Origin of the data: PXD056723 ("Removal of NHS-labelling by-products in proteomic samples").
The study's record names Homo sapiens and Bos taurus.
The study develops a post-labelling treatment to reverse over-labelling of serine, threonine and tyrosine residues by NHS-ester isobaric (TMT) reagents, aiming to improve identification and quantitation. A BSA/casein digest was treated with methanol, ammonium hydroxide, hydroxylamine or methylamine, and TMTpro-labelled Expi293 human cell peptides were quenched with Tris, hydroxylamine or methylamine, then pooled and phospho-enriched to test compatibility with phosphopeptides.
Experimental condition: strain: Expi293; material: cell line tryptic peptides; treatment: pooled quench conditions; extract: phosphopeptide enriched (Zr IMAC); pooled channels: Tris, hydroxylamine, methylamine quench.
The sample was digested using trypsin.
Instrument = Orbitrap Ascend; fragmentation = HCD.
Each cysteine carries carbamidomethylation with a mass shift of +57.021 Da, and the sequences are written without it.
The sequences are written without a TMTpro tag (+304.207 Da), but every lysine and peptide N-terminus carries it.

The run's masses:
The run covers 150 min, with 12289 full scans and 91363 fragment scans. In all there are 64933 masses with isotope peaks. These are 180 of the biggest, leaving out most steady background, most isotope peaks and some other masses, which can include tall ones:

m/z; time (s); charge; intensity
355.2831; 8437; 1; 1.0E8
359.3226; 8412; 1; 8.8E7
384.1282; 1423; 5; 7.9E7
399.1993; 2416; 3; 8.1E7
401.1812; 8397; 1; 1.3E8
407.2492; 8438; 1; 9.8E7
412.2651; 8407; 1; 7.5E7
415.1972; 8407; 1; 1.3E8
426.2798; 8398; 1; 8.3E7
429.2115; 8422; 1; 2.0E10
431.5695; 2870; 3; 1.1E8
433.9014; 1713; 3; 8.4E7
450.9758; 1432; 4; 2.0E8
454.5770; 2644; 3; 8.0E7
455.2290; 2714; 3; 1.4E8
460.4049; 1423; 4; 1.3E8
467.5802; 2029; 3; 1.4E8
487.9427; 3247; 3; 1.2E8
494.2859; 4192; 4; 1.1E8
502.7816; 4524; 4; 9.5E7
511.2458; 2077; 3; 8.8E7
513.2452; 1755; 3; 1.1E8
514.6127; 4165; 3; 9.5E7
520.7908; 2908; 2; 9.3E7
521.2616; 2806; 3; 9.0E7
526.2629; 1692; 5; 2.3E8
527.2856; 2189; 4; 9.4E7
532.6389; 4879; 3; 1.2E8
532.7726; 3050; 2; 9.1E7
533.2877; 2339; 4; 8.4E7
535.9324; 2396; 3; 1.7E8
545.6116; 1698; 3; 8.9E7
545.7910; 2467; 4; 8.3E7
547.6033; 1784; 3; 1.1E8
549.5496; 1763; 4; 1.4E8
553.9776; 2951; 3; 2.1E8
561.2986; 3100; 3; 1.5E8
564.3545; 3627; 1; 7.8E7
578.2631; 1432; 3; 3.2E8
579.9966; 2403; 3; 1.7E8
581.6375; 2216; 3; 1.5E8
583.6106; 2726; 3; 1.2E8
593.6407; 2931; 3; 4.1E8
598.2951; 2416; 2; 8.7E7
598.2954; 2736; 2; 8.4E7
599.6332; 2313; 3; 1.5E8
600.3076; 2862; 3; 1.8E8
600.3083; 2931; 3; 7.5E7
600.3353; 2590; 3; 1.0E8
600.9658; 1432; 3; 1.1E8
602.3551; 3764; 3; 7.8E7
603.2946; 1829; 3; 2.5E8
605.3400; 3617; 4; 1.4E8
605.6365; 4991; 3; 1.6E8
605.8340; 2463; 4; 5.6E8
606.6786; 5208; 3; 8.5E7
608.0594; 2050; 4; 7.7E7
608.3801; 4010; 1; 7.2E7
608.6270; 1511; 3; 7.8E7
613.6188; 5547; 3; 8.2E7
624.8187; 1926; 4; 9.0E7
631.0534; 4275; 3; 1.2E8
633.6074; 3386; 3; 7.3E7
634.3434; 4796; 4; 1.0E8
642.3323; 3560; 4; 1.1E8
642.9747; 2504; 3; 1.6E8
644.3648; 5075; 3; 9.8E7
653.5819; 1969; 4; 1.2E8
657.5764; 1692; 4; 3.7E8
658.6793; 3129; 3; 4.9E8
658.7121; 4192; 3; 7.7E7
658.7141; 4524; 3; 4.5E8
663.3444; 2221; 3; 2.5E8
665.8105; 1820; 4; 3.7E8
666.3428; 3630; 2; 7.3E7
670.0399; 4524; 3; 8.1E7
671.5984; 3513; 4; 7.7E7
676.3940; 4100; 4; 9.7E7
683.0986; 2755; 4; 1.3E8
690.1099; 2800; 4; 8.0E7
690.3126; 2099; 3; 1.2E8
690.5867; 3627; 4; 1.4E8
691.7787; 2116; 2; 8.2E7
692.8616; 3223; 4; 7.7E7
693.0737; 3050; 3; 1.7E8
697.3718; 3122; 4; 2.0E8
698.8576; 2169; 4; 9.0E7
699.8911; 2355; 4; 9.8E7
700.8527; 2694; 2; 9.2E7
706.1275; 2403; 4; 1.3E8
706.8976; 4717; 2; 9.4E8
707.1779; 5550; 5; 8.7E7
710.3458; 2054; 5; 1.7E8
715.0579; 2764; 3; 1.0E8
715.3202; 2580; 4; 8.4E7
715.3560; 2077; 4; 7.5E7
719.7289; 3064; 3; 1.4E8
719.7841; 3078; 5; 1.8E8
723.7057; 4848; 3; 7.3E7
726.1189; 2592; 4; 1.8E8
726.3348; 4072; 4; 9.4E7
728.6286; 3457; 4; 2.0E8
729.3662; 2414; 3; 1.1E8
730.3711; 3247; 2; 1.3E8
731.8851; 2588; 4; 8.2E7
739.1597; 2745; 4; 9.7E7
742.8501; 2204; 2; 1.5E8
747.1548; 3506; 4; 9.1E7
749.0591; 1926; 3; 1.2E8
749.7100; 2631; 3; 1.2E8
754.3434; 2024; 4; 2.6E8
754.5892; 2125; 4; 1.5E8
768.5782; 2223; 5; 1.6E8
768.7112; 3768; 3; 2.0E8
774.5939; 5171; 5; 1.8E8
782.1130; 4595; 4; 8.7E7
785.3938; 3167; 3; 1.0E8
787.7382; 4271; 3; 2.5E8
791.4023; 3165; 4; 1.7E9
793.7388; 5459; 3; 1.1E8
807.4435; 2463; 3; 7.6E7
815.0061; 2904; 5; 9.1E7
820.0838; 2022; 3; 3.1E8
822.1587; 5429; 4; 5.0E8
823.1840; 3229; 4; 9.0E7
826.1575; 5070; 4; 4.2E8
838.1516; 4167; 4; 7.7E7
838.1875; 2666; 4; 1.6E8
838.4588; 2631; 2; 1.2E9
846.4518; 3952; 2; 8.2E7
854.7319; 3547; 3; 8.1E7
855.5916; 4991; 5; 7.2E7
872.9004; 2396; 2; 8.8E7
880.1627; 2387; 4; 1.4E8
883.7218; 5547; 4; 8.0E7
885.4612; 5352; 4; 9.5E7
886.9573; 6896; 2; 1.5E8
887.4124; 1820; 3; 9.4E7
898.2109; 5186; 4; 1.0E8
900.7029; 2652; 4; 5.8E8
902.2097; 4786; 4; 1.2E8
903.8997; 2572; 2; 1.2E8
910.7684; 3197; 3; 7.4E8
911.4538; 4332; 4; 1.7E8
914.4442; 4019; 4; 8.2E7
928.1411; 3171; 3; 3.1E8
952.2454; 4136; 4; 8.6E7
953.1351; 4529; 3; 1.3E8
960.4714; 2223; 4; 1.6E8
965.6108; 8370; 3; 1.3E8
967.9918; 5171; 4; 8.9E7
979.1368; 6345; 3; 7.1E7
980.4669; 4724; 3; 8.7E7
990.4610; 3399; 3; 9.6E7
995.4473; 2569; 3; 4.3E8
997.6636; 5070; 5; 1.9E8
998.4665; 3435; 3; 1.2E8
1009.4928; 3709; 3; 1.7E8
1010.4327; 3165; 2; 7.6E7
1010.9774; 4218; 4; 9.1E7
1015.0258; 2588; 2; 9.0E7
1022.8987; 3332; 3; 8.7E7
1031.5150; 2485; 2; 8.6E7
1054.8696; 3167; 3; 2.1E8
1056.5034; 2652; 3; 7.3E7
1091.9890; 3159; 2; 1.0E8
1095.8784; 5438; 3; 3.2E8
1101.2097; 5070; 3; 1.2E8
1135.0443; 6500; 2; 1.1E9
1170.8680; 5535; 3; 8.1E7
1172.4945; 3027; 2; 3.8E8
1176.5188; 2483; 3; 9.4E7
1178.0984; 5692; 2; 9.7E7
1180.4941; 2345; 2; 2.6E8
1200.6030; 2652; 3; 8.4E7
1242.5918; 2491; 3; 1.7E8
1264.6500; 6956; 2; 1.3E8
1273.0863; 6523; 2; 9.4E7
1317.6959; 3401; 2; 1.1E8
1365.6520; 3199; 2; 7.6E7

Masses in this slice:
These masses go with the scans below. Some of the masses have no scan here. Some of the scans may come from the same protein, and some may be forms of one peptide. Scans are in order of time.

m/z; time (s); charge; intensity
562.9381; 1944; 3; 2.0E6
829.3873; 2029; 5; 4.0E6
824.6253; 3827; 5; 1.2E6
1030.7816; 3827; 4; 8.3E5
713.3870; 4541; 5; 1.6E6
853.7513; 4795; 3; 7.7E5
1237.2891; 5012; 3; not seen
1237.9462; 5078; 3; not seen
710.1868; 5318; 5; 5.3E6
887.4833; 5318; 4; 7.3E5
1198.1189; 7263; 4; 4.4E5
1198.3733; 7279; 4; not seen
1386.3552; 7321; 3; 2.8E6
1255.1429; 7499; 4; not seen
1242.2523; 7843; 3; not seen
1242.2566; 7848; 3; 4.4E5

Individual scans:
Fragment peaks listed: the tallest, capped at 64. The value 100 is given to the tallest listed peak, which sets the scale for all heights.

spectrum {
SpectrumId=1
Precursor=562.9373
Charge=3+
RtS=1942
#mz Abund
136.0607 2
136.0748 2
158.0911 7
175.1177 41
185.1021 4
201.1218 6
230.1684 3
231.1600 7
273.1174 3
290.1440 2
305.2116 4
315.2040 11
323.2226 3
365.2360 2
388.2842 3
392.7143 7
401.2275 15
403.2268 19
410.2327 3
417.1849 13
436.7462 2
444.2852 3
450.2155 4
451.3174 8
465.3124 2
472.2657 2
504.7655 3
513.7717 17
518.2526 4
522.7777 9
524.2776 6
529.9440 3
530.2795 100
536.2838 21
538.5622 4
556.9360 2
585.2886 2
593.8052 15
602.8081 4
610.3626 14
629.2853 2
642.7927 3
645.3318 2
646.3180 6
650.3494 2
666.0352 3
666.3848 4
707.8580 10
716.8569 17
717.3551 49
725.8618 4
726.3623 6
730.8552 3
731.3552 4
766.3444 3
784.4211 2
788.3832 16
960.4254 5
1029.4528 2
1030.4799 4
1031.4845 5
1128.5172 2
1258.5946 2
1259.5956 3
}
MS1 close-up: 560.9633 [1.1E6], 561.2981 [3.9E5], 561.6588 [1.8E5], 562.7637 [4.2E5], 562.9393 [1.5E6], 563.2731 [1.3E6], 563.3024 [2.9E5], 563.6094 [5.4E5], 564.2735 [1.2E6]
Assignment: RVS(ph)GDAAQDLDR - 99%
Assignments: 175.1177 y1+, 290.1440 y2+, 403.2268 y3+, 518.2526 y4+, 788.3832 y7+, 960.4254 y9+, 231.1600 b1++, 450.2155 b5++, 642.7927 b9++, 158.0911 y1-NH3+, 273.1174 y2-NH3+, 629.2853 y5-NH3+, 1029.4528 y10-H3PO4+, 1128.5172 y11-H3PO4+, 315.2040 b3-H3PO4++, 401.2275 b5-H3PO4++, 436.7462 b6-H3PO4++, 472.2657 b7-H3PO4++, 593.8052 b9-H3PO4++, 650.3494 b10-H3PO4++, 707.8580 b11-H3PO4++, 530.2795 precursor-H3PO4+++, 556.9360 precursor-H2O+++, 305.2116 cleaved tag

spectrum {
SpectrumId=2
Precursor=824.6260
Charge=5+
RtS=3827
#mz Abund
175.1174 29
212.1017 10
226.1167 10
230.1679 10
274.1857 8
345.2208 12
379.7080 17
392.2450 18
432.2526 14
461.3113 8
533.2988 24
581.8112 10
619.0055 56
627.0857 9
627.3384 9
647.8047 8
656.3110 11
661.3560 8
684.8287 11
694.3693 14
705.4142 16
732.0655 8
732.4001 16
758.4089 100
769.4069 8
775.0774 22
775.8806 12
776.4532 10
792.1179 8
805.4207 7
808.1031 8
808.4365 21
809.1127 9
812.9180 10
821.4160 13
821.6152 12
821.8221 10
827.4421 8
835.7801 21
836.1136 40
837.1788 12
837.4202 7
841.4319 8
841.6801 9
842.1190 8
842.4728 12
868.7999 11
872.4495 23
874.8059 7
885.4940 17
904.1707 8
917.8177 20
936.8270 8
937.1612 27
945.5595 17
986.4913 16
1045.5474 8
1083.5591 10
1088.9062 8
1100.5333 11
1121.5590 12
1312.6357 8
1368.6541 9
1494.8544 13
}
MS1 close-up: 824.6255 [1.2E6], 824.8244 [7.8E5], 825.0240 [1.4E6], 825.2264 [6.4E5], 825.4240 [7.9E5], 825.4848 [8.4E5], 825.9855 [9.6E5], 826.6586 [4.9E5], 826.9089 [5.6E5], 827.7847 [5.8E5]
Assignment: RPRS(ph)PGSNSKVPEIEVTVEGPNNNNPQTSAVR - 90%
Assignments: 175.1174 y1+, 274.1857 y2+, 345.2208 y3+, 432.2526 y4+, 533.2988 y5+, 661.3560 y6+, 758.4089 y7+, 379.7080 y7++, 872.4495 y8+, 986.4913 y9+, 1100.5333 y10+, 656.3110 y12++, 1368.6541 y13+, 684.8287 y13++, 461.3113 b1+, 619.0055 b11+++, 694.3693 b13+++, 732.0655 b14+++, 775.0774 b15+++, 808.1031 b16+++, 874.8059 b18+++, 917.8177 b19+++, 936.8270 b20+++, 647.8047 y12-NH3++, 392.2450 b4-H3PO4++, 212.1017 int(PN), 226.1167 int(PQ), 732.4001 b14+++ iso1, 808.4365 b16+++ iso1

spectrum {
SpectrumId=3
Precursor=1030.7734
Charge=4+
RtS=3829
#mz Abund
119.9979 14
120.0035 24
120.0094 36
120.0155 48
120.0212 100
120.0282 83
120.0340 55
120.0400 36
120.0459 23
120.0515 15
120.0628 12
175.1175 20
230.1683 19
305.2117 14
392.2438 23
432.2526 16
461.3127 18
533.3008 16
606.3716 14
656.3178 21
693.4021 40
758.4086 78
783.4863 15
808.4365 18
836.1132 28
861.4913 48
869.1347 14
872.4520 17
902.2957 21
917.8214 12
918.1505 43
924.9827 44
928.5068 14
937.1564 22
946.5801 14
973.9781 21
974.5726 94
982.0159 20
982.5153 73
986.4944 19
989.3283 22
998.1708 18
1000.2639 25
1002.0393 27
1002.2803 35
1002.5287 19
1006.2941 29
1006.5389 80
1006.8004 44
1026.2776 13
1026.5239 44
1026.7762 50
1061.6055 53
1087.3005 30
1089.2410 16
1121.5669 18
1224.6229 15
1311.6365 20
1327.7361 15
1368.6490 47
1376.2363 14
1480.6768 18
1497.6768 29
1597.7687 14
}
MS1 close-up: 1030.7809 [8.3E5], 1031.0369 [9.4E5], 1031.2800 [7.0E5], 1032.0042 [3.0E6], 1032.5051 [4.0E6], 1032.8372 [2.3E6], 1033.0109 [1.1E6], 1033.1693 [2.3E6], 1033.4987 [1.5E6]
Relative to scan 2, this peptide measures about 0.97 Da heavier. The peaks in common include that scan's y1+, y4+, y5+, y7+, y8+, y9+, y12++ and y13+. Shifted by that mass, divided by the ion's charge: scan 2's b16+++ to 808.4365, b19+++ to 918.1505, b20+++ to 937.1564.
Assignment: RPRS(ph)PGSN(deam)SKVPEIEVTVEGPNNNNPQTSAVR - 60%; or RPRS(ph)PGSNSKVPEIEVTVEGPNNNNPQTSAVR via the M+1 peak - 30%
Assignments for the leading candidate: 175.1175 y1+, 432.2526 y4+, 533.3008 y5+, 758.4086 y7+, 872.4520 y8+, 986.4944 y9+, 1311.6365 y12+, 656.3178 y12++, 1368.6490 y13+, 1497.6768 y14+, 461.3127 b1+, 928.5068 b11++, 808.4365 b16+++, 918.1505 b19+++, 937.1564 b20+++, 1121.5669 b25+++, 1480.6768 y14-NH3+, 783.4863 b4-H3PO4+, 392.2438 b4-H3PO4++, 1327.7361 b19-H3PO4++, 1006.2941 precursor-H3PO4++++, 1026.2776 precursor-H2O++++, 1026.5239 precursor-NH3++++, 305.2117 cleaved tag, 1006.5389 precursor-H3PO4++++ iso1, 1026.7762 precursor-NH3++++ iso1

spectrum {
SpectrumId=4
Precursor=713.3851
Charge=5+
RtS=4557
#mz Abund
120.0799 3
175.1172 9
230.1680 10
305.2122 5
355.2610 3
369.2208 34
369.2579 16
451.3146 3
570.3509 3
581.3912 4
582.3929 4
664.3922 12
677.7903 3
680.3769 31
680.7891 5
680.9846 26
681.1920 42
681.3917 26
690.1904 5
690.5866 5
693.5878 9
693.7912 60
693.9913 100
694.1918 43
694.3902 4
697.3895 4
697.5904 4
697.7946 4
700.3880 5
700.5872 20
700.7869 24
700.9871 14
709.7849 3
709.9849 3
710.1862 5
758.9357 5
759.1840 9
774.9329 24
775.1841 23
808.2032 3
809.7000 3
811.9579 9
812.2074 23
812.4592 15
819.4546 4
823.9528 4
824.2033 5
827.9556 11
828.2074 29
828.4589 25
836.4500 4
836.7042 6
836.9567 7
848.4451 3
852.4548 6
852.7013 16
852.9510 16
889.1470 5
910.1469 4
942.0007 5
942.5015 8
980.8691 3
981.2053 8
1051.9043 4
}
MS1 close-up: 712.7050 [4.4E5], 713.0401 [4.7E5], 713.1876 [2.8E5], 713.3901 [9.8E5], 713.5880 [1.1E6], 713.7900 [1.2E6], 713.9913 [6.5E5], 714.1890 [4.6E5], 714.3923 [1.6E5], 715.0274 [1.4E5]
Assignment: KPEM(ox)FETAIKESTSSKS(ph)PPR - 35%; or KPEM(ox)FETAIKESTSS(ph)KSPPR - 5%; or KPEM(ox)FETAIKESTS(ph)SKSPPR - 5%; or KPEM(ox)FETAIKES(ph)TSSKSPPR - 5%; or anything else - 50%
Assignments for the leading candidate: 175.1172 y1+, 369.2208 y3+, 369.2579 b1++, 827.9556 b9-NH3++, 693.7912 precursor-H3PO4^5, 709.7849 precursor-H2O^5, 709.9849 precursor-NH3^5, 120.0799 immonium F, 305.2122 cleaved tag, 693.9913 precursor-H3PO4^5 iso1, 694.1918 precursor-H3PO4^5 iso2, 694.3902 precursor-H3PO4^5 iso3, 710.1862 precursor-NH3^5 iso1

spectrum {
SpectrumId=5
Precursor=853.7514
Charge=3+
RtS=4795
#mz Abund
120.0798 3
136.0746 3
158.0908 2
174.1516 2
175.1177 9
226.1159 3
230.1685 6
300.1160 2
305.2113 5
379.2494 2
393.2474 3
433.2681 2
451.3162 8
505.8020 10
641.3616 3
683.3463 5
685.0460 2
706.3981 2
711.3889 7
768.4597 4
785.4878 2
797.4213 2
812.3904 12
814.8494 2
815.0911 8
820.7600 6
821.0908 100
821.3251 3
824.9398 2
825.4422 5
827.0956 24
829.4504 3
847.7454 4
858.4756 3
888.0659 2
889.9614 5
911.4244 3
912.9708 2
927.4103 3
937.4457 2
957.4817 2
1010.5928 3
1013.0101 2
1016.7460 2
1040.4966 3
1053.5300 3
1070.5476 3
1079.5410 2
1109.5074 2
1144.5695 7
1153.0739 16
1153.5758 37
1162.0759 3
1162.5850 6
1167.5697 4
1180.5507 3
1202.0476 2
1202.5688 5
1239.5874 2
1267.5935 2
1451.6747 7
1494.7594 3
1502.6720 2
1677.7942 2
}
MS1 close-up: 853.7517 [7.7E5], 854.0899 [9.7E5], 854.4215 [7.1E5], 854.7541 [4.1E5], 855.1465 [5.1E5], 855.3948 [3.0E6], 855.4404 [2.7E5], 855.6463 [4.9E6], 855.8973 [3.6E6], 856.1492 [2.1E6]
Assignment: QRPVPQPSSAS(ph)LDEYTLMR - 95%
Assignments: 175.1177 y1+, 683.3463 y5+, 812.3904 y6+, 927.4103 y7+, 1040.4966 y8+, 433.2681 b1+, 785.4878 b4+, 393.2474 b4++, 1010.5928 b6+, 505.8020 b6++, 641.3616 b9++, 158.0908 y1-NH3+, 1109.5074 y9-H3PO4+, 1180.5507 y10-H3PO4+, 1267.5935 y11-H3PO4+, 1451.6747 y13-H3PO4+, 768.4597 b4-NH3+, 711.3889 b11-H3PO4++, 825.4422 b13-H3PO4++, 889.9614 b14-H3PO4++, 821.0908 precursor-H3PO4+++, 847.7454 precursor-H2O+++, 226.1159 int(PQ), 136.0746 immonium Y, 305.2113 cleaved tag

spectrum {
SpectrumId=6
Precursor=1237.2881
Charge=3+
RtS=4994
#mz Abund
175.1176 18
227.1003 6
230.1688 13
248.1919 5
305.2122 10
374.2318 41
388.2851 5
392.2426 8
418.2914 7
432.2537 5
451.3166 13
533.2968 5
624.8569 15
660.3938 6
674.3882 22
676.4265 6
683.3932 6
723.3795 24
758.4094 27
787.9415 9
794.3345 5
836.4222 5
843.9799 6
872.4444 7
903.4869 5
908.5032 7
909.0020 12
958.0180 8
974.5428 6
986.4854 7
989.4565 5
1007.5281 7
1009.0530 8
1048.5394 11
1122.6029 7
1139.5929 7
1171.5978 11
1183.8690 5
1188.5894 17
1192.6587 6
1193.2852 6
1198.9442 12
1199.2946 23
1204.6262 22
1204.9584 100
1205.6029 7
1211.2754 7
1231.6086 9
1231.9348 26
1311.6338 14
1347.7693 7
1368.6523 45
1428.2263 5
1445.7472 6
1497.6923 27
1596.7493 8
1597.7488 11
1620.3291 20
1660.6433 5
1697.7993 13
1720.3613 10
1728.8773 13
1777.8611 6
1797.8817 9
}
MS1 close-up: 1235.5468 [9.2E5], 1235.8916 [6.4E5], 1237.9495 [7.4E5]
Relative to scan 2, the neutral mass is about 409.25 Da lighter. Shared peaks include scan 2's y1+, y4+, y5+, y7+, y8+, y9+ and y13+.
Assignment: S(ph)PGSNSKVPEIEVTVEGPNNNNPQTSAVR - 60%; or SPGS(ph)NSKVPEIEVTVEGPNNNNPQTSAVR - 20%; or SPGSNS(ph)KVPEIEVTVEGPNNNNPQTSAVR - 15%
Assignments for the leading candidate: 175.1176 y1+, 432.2537 y4+, 533.2968 y5+, 758.4094 y7+, 872.4444 y8+, 986.4854 y9+, 1311.6338 y12+, 1368.6523 y13+, 1497.6923 y14+, 1596.7493 y15+, 1697.7993 y16+, 1445.7472 b8+, 723.3795 b8++, 836.4222 b10++, 1171.5978 b16++, 624.8569 b7-H3PO4++, 1347.7693 b8-H3PO4+, 674.3882 b8-H3PO4++, 843.9799 b11-H3PO4++, 908.5032 b12-H3PO4++, 958.0180 b13-H3PO4++, 1048.5394 b14-H2O++, 1122.6029 b16-H3PO4++, 1204.6262 precursor-H3PO4+++, 1231.6086 precursor-NH3+++, 227.1003 int(PE), 305.2122 cleaved tag, 909.0020 b12-H3PO4++ iso1, 1231.9348 precursor-NH3+++ iso1, 1597.7488 y15+ iso1

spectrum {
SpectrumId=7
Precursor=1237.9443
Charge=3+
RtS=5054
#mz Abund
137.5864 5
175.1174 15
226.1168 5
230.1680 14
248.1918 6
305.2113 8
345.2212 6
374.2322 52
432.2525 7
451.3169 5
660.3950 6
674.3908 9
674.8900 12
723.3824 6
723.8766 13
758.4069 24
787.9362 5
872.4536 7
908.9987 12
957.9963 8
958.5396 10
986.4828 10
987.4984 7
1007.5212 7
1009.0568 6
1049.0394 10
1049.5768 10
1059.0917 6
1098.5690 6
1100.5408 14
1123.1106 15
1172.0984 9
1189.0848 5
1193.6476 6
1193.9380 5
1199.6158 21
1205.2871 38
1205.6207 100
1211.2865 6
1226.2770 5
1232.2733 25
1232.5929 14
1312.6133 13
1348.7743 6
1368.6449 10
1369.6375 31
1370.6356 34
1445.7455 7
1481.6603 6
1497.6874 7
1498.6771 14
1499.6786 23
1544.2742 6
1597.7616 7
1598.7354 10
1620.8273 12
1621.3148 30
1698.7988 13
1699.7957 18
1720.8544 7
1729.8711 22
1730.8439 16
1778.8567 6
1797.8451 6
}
Assignment: S(ph)PGSNSKVPEIEVTVEGPN(deam)NNNPQTSAVR via the M+1 peak - 80%; or anything else - 20%
Assignments: 175.1174 y1+, 345.2212 y3+, 432.2525 y4+, 758.4069 y7+, 872.4536 y8+, 986.4828 y9+, 1100.5408 y10+, 1312.6133 y12+, 1369.6375 y13+, 1498.6771 y14+, 1597.7616 y15+, 1698.7988 y16+, 1797.8451 y17+, 1445.7455 b8+, 723.3824 b8++, 1481.6603 y14-NH3+, 674.3908 b8-H3PO4++, 1049.0394 b14-NH3++, 1098.5690 b15-NH3++, 305.2113 cleaved tag, 674.8900 b8-H3PO4++ iso1, 1370.6356 y13+ iso1, 1499.6786 y14+ iso1, 1699.7957 y16+ iso1

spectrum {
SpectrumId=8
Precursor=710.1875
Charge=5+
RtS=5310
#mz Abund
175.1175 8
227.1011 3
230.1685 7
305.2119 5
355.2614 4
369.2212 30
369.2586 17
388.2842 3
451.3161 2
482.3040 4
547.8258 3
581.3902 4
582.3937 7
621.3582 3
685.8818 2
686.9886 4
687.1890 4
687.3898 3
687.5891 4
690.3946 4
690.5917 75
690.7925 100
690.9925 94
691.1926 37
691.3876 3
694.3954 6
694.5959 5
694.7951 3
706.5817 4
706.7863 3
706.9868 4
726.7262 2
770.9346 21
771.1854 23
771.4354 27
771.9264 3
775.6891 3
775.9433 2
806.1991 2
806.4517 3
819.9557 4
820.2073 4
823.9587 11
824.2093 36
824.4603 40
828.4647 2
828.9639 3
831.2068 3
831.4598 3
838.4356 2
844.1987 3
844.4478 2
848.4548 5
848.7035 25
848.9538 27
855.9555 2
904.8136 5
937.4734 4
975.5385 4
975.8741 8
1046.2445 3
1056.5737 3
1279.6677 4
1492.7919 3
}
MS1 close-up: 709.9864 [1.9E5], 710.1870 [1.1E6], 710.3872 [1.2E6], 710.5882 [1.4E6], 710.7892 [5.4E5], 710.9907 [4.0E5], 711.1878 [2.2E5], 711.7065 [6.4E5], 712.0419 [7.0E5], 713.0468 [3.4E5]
Assignment: KPEMFETAIKESTSSKS(ph)PPR - 60%; or KPEMFETAIKESTS(ph)SKSPPR - 10%; or KPEMFETAIKESTSS(ph)KSPPR - 10%; or KPEMFETAIKES(ph)TSSKSPPR - 10%
Assignments for the leading candidate: 175.1175 y1+, 369.2212 y3+, 937.4734 y19+++, 369.2586 b1++, 482.3040 b3++, 547.8258 b4++, 621.3582 b5++, 685.8818 b6++, 771.9264 b8++, 828.4647 b9++, 831.4598 b14+++, 819.9557 b9-NH3++, 690.5917 precursor-H3PO4^5, 706.5817 precursor-H2O^5, 706.7863 precursor-NH3^5, 305.2119 cleaved tag, 690.7925 precursor-H3PO4^5 iso1, 690.9925 precursor-H3PO4^5 iso2, 691.1926 precursor-H3PO4^5 iso3, 706.9868 precursor-NH3^5 iso1, 828.9639 b9++ iso1

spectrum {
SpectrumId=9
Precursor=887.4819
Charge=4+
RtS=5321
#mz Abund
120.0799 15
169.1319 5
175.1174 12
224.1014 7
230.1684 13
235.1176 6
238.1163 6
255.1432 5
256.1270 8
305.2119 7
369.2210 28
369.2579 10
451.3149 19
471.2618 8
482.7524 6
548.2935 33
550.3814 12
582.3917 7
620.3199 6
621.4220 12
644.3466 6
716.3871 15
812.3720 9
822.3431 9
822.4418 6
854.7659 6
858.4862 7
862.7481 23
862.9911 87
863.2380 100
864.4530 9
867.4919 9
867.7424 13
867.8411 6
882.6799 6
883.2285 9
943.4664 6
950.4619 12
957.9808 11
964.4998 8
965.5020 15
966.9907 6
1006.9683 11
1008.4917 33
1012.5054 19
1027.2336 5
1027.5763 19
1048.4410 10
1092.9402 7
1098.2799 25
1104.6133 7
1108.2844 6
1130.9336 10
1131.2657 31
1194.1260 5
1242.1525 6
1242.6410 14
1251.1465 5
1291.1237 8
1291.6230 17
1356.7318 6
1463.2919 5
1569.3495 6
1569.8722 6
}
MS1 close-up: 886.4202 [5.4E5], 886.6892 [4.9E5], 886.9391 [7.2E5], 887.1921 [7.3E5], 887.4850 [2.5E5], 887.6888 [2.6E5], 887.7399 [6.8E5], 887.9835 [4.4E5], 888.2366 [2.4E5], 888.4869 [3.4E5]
Assignment: KPEMFETAIKESTSSKS(ph)PPR - 35%; or KPEMFETAIKESTSS(ph)KSPPR - 5%; or KPEMFETAIKESTS(ph)SKSPPR - 5%; or KPEMFETAIKES(ph)TSSKSPPR - 5%; or anything else - 50%
Assignments for the leading candidate: 175.1174 y1+, 369.2210 y3+, 369.2579 b1++, 255.1432 y2-NH3+, 1104.6133 y15-H3PO4++, 1356.7318 y19-H3PO4++, 862.9911 precursor-H3PO4++++, 883.2285 precursor-NH3++++, 120.0799 immonium F, 305.2119 cleaved tag, 863.2380 precursor-H3PO4++++ iso1

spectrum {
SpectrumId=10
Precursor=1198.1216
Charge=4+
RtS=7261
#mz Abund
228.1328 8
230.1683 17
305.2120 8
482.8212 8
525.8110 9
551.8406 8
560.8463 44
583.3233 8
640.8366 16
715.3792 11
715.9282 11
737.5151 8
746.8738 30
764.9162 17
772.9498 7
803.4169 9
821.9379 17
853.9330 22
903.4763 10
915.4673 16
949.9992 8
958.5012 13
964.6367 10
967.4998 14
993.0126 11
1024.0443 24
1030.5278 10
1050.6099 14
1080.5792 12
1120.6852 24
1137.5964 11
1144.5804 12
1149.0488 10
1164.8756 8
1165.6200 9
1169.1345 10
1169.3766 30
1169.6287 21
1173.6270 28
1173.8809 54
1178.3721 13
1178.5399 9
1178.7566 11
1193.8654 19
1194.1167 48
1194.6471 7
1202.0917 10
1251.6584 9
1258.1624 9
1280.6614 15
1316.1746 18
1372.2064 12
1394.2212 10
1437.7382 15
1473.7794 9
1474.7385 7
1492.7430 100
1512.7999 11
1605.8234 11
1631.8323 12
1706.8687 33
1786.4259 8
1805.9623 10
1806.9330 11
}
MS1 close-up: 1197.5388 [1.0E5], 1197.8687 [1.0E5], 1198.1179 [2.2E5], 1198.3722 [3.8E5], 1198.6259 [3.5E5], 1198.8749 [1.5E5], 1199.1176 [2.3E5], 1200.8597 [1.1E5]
Assignment: KINSS(ph)PNVNTTASGVEDLNIIQVTIPDDDNERLSK - 90%; or KINS(ph)SPNVNTTASGVEDLNIIQVTIPDDDNERLSK - 10%
Assignments for the leading candidate: 1050.6099 y6+, 525.8110 y6++, 583.3233 y7++, 1280.6614 y8+, 640.8366 y8++, 1492.7430 y10+, 746.8738 y10++, 1605.8234 y11+, 803.4169 y11++, 1706.8687 y12+, 853.9330 y12++, 903.4763 y13++, 967.4998 y14++, 1024.0443 y15++, 1080.5792 y16++, 1137.5964 y17++, 1251.6584 y19++, 1316.1746 y20++, 1394.2212 y22++, 1437.7382 y23++, 1786.4259 y30++, 737.5151 b1+, 964.6367 b3+, 482.8212 b3++, 715.3792 b7++, 764.9162 b8++, 821.9379 b9++, 958.5012 b12++, 1030.5278 b14++, 1144.5804 b16++, 1202.0917 b17++, 1372.2064 b20++, 1474.7385 y10-H2O+, 1120.6852 b5-H3PO4+, 560.8463 b5-H3PO4++, 715.9282 b8-H3PO4++, 772.9498 b9-H3PO4++, 949.9992 b12-NH3++, 993.0126 b13-H2O++, 1173.6270 precursor-H3PO4++++, 1193.8654 precursor-NH3++++, 228.1328 int(IN), 305.2120 cleaved tag, 1173.8809 precursor-H3PO4++++ iso1, 1194.1167 precursor-NH3++++ iso1

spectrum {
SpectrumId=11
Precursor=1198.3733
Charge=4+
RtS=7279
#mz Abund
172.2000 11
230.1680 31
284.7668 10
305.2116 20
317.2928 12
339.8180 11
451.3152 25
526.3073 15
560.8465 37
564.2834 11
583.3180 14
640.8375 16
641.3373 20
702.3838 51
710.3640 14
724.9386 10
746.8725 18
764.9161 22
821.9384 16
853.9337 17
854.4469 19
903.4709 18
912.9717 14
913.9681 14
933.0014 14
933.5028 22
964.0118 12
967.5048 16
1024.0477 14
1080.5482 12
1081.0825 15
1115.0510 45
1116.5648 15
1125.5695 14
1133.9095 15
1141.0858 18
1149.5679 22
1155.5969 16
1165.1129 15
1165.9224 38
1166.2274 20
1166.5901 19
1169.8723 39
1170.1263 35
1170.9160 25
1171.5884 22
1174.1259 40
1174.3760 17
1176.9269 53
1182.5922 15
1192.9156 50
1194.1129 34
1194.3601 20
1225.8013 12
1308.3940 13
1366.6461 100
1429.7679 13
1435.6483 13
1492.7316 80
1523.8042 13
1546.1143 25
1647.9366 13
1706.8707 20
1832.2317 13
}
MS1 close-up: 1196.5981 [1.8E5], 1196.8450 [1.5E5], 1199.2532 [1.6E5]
Assignment: KINSS(ph)PNVNTTASGVEDLNIIQVTIPDDDNERLSK via the M+1 peak - 75%; or KINS(ph)SPNVNTTASGVEDLNIIQVTIPDDDNERLSK via the M+1 peak - 15%; or anything else - 10%
Assignments for the leading candidate: 451.3152 y1+, 583.3180 y7++, 640.8375 y8++, 1492.7316 y10+, 746.8725 y10++, 1706.8707 y12+, 853.9337 y12++, 903.4709 y13++, 967.5048 y14++, 1024.0477 y15++, 1523.8042 y25++, 1429.7679 b7+, 764.9161 b8++, 821.9384 b9++, 560.8465 b5-H3PO4++, 913.9681 b11-H2O++, 305.2116 cleaved tag, 641.3373 y8++ iso1

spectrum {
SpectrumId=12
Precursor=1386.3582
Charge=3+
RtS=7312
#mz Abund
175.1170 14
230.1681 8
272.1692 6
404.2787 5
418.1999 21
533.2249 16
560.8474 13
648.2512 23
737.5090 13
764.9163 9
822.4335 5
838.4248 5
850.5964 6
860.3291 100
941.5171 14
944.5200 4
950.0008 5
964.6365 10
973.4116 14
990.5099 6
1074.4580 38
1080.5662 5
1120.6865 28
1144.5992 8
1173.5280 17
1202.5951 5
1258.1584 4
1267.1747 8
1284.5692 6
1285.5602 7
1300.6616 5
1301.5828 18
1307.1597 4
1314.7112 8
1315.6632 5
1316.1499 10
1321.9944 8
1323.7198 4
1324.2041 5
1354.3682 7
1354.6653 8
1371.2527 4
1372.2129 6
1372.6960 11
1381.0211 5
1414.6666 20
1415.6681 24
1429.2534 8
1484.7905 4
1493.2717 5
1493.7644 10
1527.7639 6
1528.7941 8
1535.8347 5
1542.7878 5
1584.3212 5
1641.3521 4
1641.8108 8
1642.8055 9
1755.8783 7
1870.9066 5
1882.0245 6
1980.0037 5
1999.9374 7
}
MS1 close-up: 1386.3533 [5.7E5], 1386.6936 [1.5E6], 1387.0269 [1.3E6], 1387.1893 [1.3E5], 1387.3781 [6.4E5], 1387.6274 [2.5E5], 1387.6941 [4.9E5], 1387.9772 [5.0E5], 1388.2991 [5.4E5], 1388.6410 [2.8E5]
Compared with scan 10, the neutral mass is about 632.40 Da lighter. Recurring here: that scan's b1+, b3+ and b8++. Shifted by that mass: that scan's y6+ to 418.1999 (y3+ here), y8+ to 648.2512 (y5+ here), y10+ to 860.3291 (y7+ here), y11+ to 973.4116 (y8+ here), y12+ to 1074.4580 (y9+ here).
Assignment: KINSS(ph)PNVNTTASGVEDLNIIQVTIPDDDNER - 85%; or KINS(ph)SPNVNTTASGVEDLNIIQVTIPDDDNER - 15%
Assignments for the leading candidate: 175.1170 y1+, 418.1999 y3+, 533.2249 y4+, 648.2512 y5+, 860.3291 y7+, 973.4116 y8+, 1074.4580 y9+, 1173.5280 y10+, 1301.5828 y11+, 1414.6666 y12+, 737.5090 b1+, 850.5964 b2+, 964.6365 b3+, 764.9163 b8++, 1315.6632 b19++, 1120.6865 b5-H3PO4+, 560.8474 b5-H3PO4++, 1584.3212 b24-NH3++, 1415.6681 y12+ iso1

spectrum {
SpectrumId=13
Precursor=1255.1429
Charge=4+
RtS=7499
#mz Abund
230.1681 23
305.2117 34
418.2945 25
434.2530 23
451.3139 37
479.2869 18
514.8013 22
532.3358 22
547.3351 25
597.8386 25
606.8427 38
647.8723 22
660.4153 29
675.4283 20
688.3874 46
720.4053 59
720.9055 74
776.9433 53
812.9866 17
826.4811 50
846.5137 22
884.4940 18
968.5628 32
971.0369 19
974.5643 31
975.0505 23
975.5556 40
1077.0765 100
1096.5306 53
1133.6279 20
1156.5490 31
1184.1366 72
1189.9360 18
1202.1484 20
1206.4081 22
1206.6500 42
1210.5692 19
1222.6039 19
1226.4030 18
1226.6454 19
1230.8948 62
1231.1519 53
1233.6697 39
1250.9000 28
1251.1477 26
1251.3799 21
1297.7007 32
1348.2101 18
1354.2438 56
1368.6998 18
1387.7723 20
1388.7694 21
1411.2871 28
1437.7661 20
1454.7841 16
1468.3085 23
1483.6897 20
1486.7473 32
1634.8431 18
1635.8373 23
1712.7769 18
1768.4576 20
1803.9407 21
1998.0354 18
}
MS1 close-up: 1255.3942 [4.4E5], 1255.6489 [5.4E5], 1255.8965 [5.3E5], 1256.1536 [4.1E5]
Assignment: INSS(ph)PNVNTTASGVEDLNIIQVTIPDDDNERLSKVEK - 70%; or INS(ph)SPNVNTTASGVEDLNIIQVTIPDDDNERLSKVEK - 20%
Assignments for the leading candidate: 451.3139 y1+, 971.0369 y11++, 1077.0765 y13++, 1133.6279 y14++, 1184.1366 y15++, 1233.6697 y16++, 1297.7007 y17++, 1354.2438 y18++, 418.2945 b1+, 532.3358 b2+, 1096.5306 b7+, 1210.5692 b8+, 1483.6897 b11+, 688.3874 b4-H3PO4+, 1250.9000 precursor-NH3++++, 305.2117 cleaved tag, 1251.1477 precursor-NH3++++ iso1

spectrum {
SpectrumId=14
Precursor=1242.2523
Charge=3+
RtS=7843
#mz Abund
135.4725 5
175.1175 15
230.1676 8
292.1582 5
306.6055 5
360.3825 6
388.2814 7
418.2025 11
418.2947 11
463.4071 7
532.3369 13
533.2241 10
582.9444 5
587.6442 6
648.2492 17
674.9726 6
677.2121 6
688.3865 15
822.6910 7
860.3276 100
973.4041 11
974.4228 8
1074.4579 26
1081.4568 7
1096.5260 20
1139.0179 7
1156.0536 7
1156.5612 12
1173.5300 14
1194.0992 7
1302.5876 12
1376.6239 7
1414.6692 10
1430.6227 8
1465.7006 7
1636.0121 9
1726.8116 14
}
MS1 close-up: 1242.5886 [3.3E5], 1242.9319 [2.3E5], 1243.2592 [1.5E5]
Relative to scan 12, the neutral mass is about 432.32 Da lighter. The peaks in common include scan 12's y3+, y4+, y5+, y7+, y8+, y9+, y10+ and y12+.
Assignment: INSS(ph)PNVNTTASGVEDLNIIQVTIPDDDNER - 75%; or INS(ph)SPNVNTTASGVEDLNIIQVTIPDDDNER - 15%
Assignments for the leading candidate: 175.1175 y1+, 418.2025 y3+, 533.2241 y4+, 648.2492 y5+, 860.3276 y7+, 973.4041 y8+, 1074.4579 y9+, 1173.5300 y10+, 1414.6692 y12+, 418.2947 b1+, 532.3369 b2+, 1096.5260 b7+, 1726.8116 b14+, 688.3865 b4-H3PO4+, 1465.7006 b11-H2O+

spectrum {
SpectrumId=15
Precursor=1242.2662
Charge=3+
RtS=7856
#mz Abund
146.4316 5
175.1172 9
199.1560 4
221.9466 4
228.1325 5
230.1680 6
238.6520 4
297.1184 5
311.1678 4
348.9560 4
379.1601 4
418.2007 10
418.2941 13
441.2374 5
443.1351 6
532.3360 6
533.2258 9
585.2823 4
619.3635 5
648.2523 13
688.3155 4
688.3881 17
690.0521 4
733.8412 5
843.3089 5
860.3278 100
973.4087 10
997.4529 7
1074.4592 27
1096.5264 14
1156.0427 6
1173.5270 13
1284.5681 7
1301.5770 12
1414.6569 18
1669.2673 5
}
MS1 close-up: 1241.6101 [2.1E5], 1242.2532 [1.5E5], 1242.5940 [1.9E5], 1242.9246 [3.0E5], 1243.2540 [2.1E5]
Against scan 12, the neutral mass is about 432.28 Da lighter. Shared peaks include scan 12's y4+, y5+, y7+, y8+, y9+, y10+, y11+ and y12+.
Assignment: INSS(ph)PNVNTTASGVEDLNIIQVTIPDDDNER - 95%
Assignments: 175.1172 y1+, 418.2007 y3+, 533.2258 y4+, 648.2523 y5+, 860.3278 y7+, 973.4087 y8+, 1074.4592 y9+, 1173.5270 y10+, 1301.5770 y11+, 1414.6569 y12+, 418.2941 b1+, 532.3360 b2+, 619.3635 b3+, 997.4529 b6+, 1096.5264 b7+, 843.3089 y7-NH3+, 1284.5681 y11-NH3+, 688.3881 b4-H3PO4+, 228.1325 int(LN), 311.1678 int(PNV), 443.1351 int(PDDD)

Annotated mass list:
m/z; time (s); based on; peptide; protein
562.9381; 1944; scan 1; RVS(ph)GDAAQDLDR; IRS2
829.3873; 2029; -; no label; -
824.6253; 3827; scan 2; RPRS(ph)PGSNSKVPEIEVTVEGPNNNNPQTSAVR; GTF2I
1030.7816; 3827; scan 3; RPRS(ph)PGSN(deam)SKVPEIEVTVEGPNNNNPQTSAVR (uncertain); GTF2I
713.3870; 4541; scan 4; KPEM(ox)FETAIKESTSSKS(ph)PPR (only a guess); GTF2I, if the peptide is right
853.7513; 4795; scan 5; QRPVPQPSSAS(ph)LDEYTLMR; IRS2
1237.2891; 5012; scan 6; S(ph)PGSNSKVPEIEVTVEGPNNNNPQTSAVR (site uncertain); GTF2I
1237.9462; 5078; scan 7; S(ph)PGSNSKVPEIEVTVEGPN(deam)NNNPQTSAVR via the M+1 peak (uncertain); GTF2I, if the peptide is right
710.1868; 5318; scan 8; KPEMFETAIKESTSSKS(ph)PPR (site uncertain); GTF2I
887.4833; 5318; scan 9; KPEMFETAIKESTSSKS(ph)PPR (only a guess); GTF2I, if the peptide is right
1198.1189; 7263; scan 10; KINSS(ph)PNVNTTASGVEDLNIIQVTIPDDDNERLSK (site uncertain); GTF2I
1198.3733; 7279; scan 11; KINSS(ph)PNVNTTASGVEDLNIIQVTIPDDDNERLSK via the M+1 peak (site uncertain); GTF2I
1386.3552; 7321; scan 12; KINSS(ph)PNVNTTASGVEDLNIIQVTIPDDDNER (site uncertain); GTF2I
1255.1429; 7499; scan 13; INSS(ph)PNVNTTASGVEDLNIIQVTIPDDDNERLSKVEK (site uncertain); GTF2I
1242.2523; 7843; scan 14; INSS(ph)PNVNTTASGVEDLNIIQVTIPDDDNER (site uncertain); GTF2I
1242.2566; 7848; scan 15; INSS(ph)PNVNTTASGVEDLNIIQVTIPDDDNER; GTF2I

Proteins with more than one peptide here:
- Scans 1 and 5: 2 peptides of Insulin receptor substrate 2 (IRS2, Q9Y4H2). These scans cover residues 558-569 and 584-602 of its 1338 residues.
- Scans 2, 3, 6, 8, 10, 11, 12, 13, 14 and 15: 7 peptides of General transcription factor II-I (GTF2I, P78347). These scans cover residues 671-702 and 807-864 of its 998 residues. Scans 4, 7 and 9 may belong here too.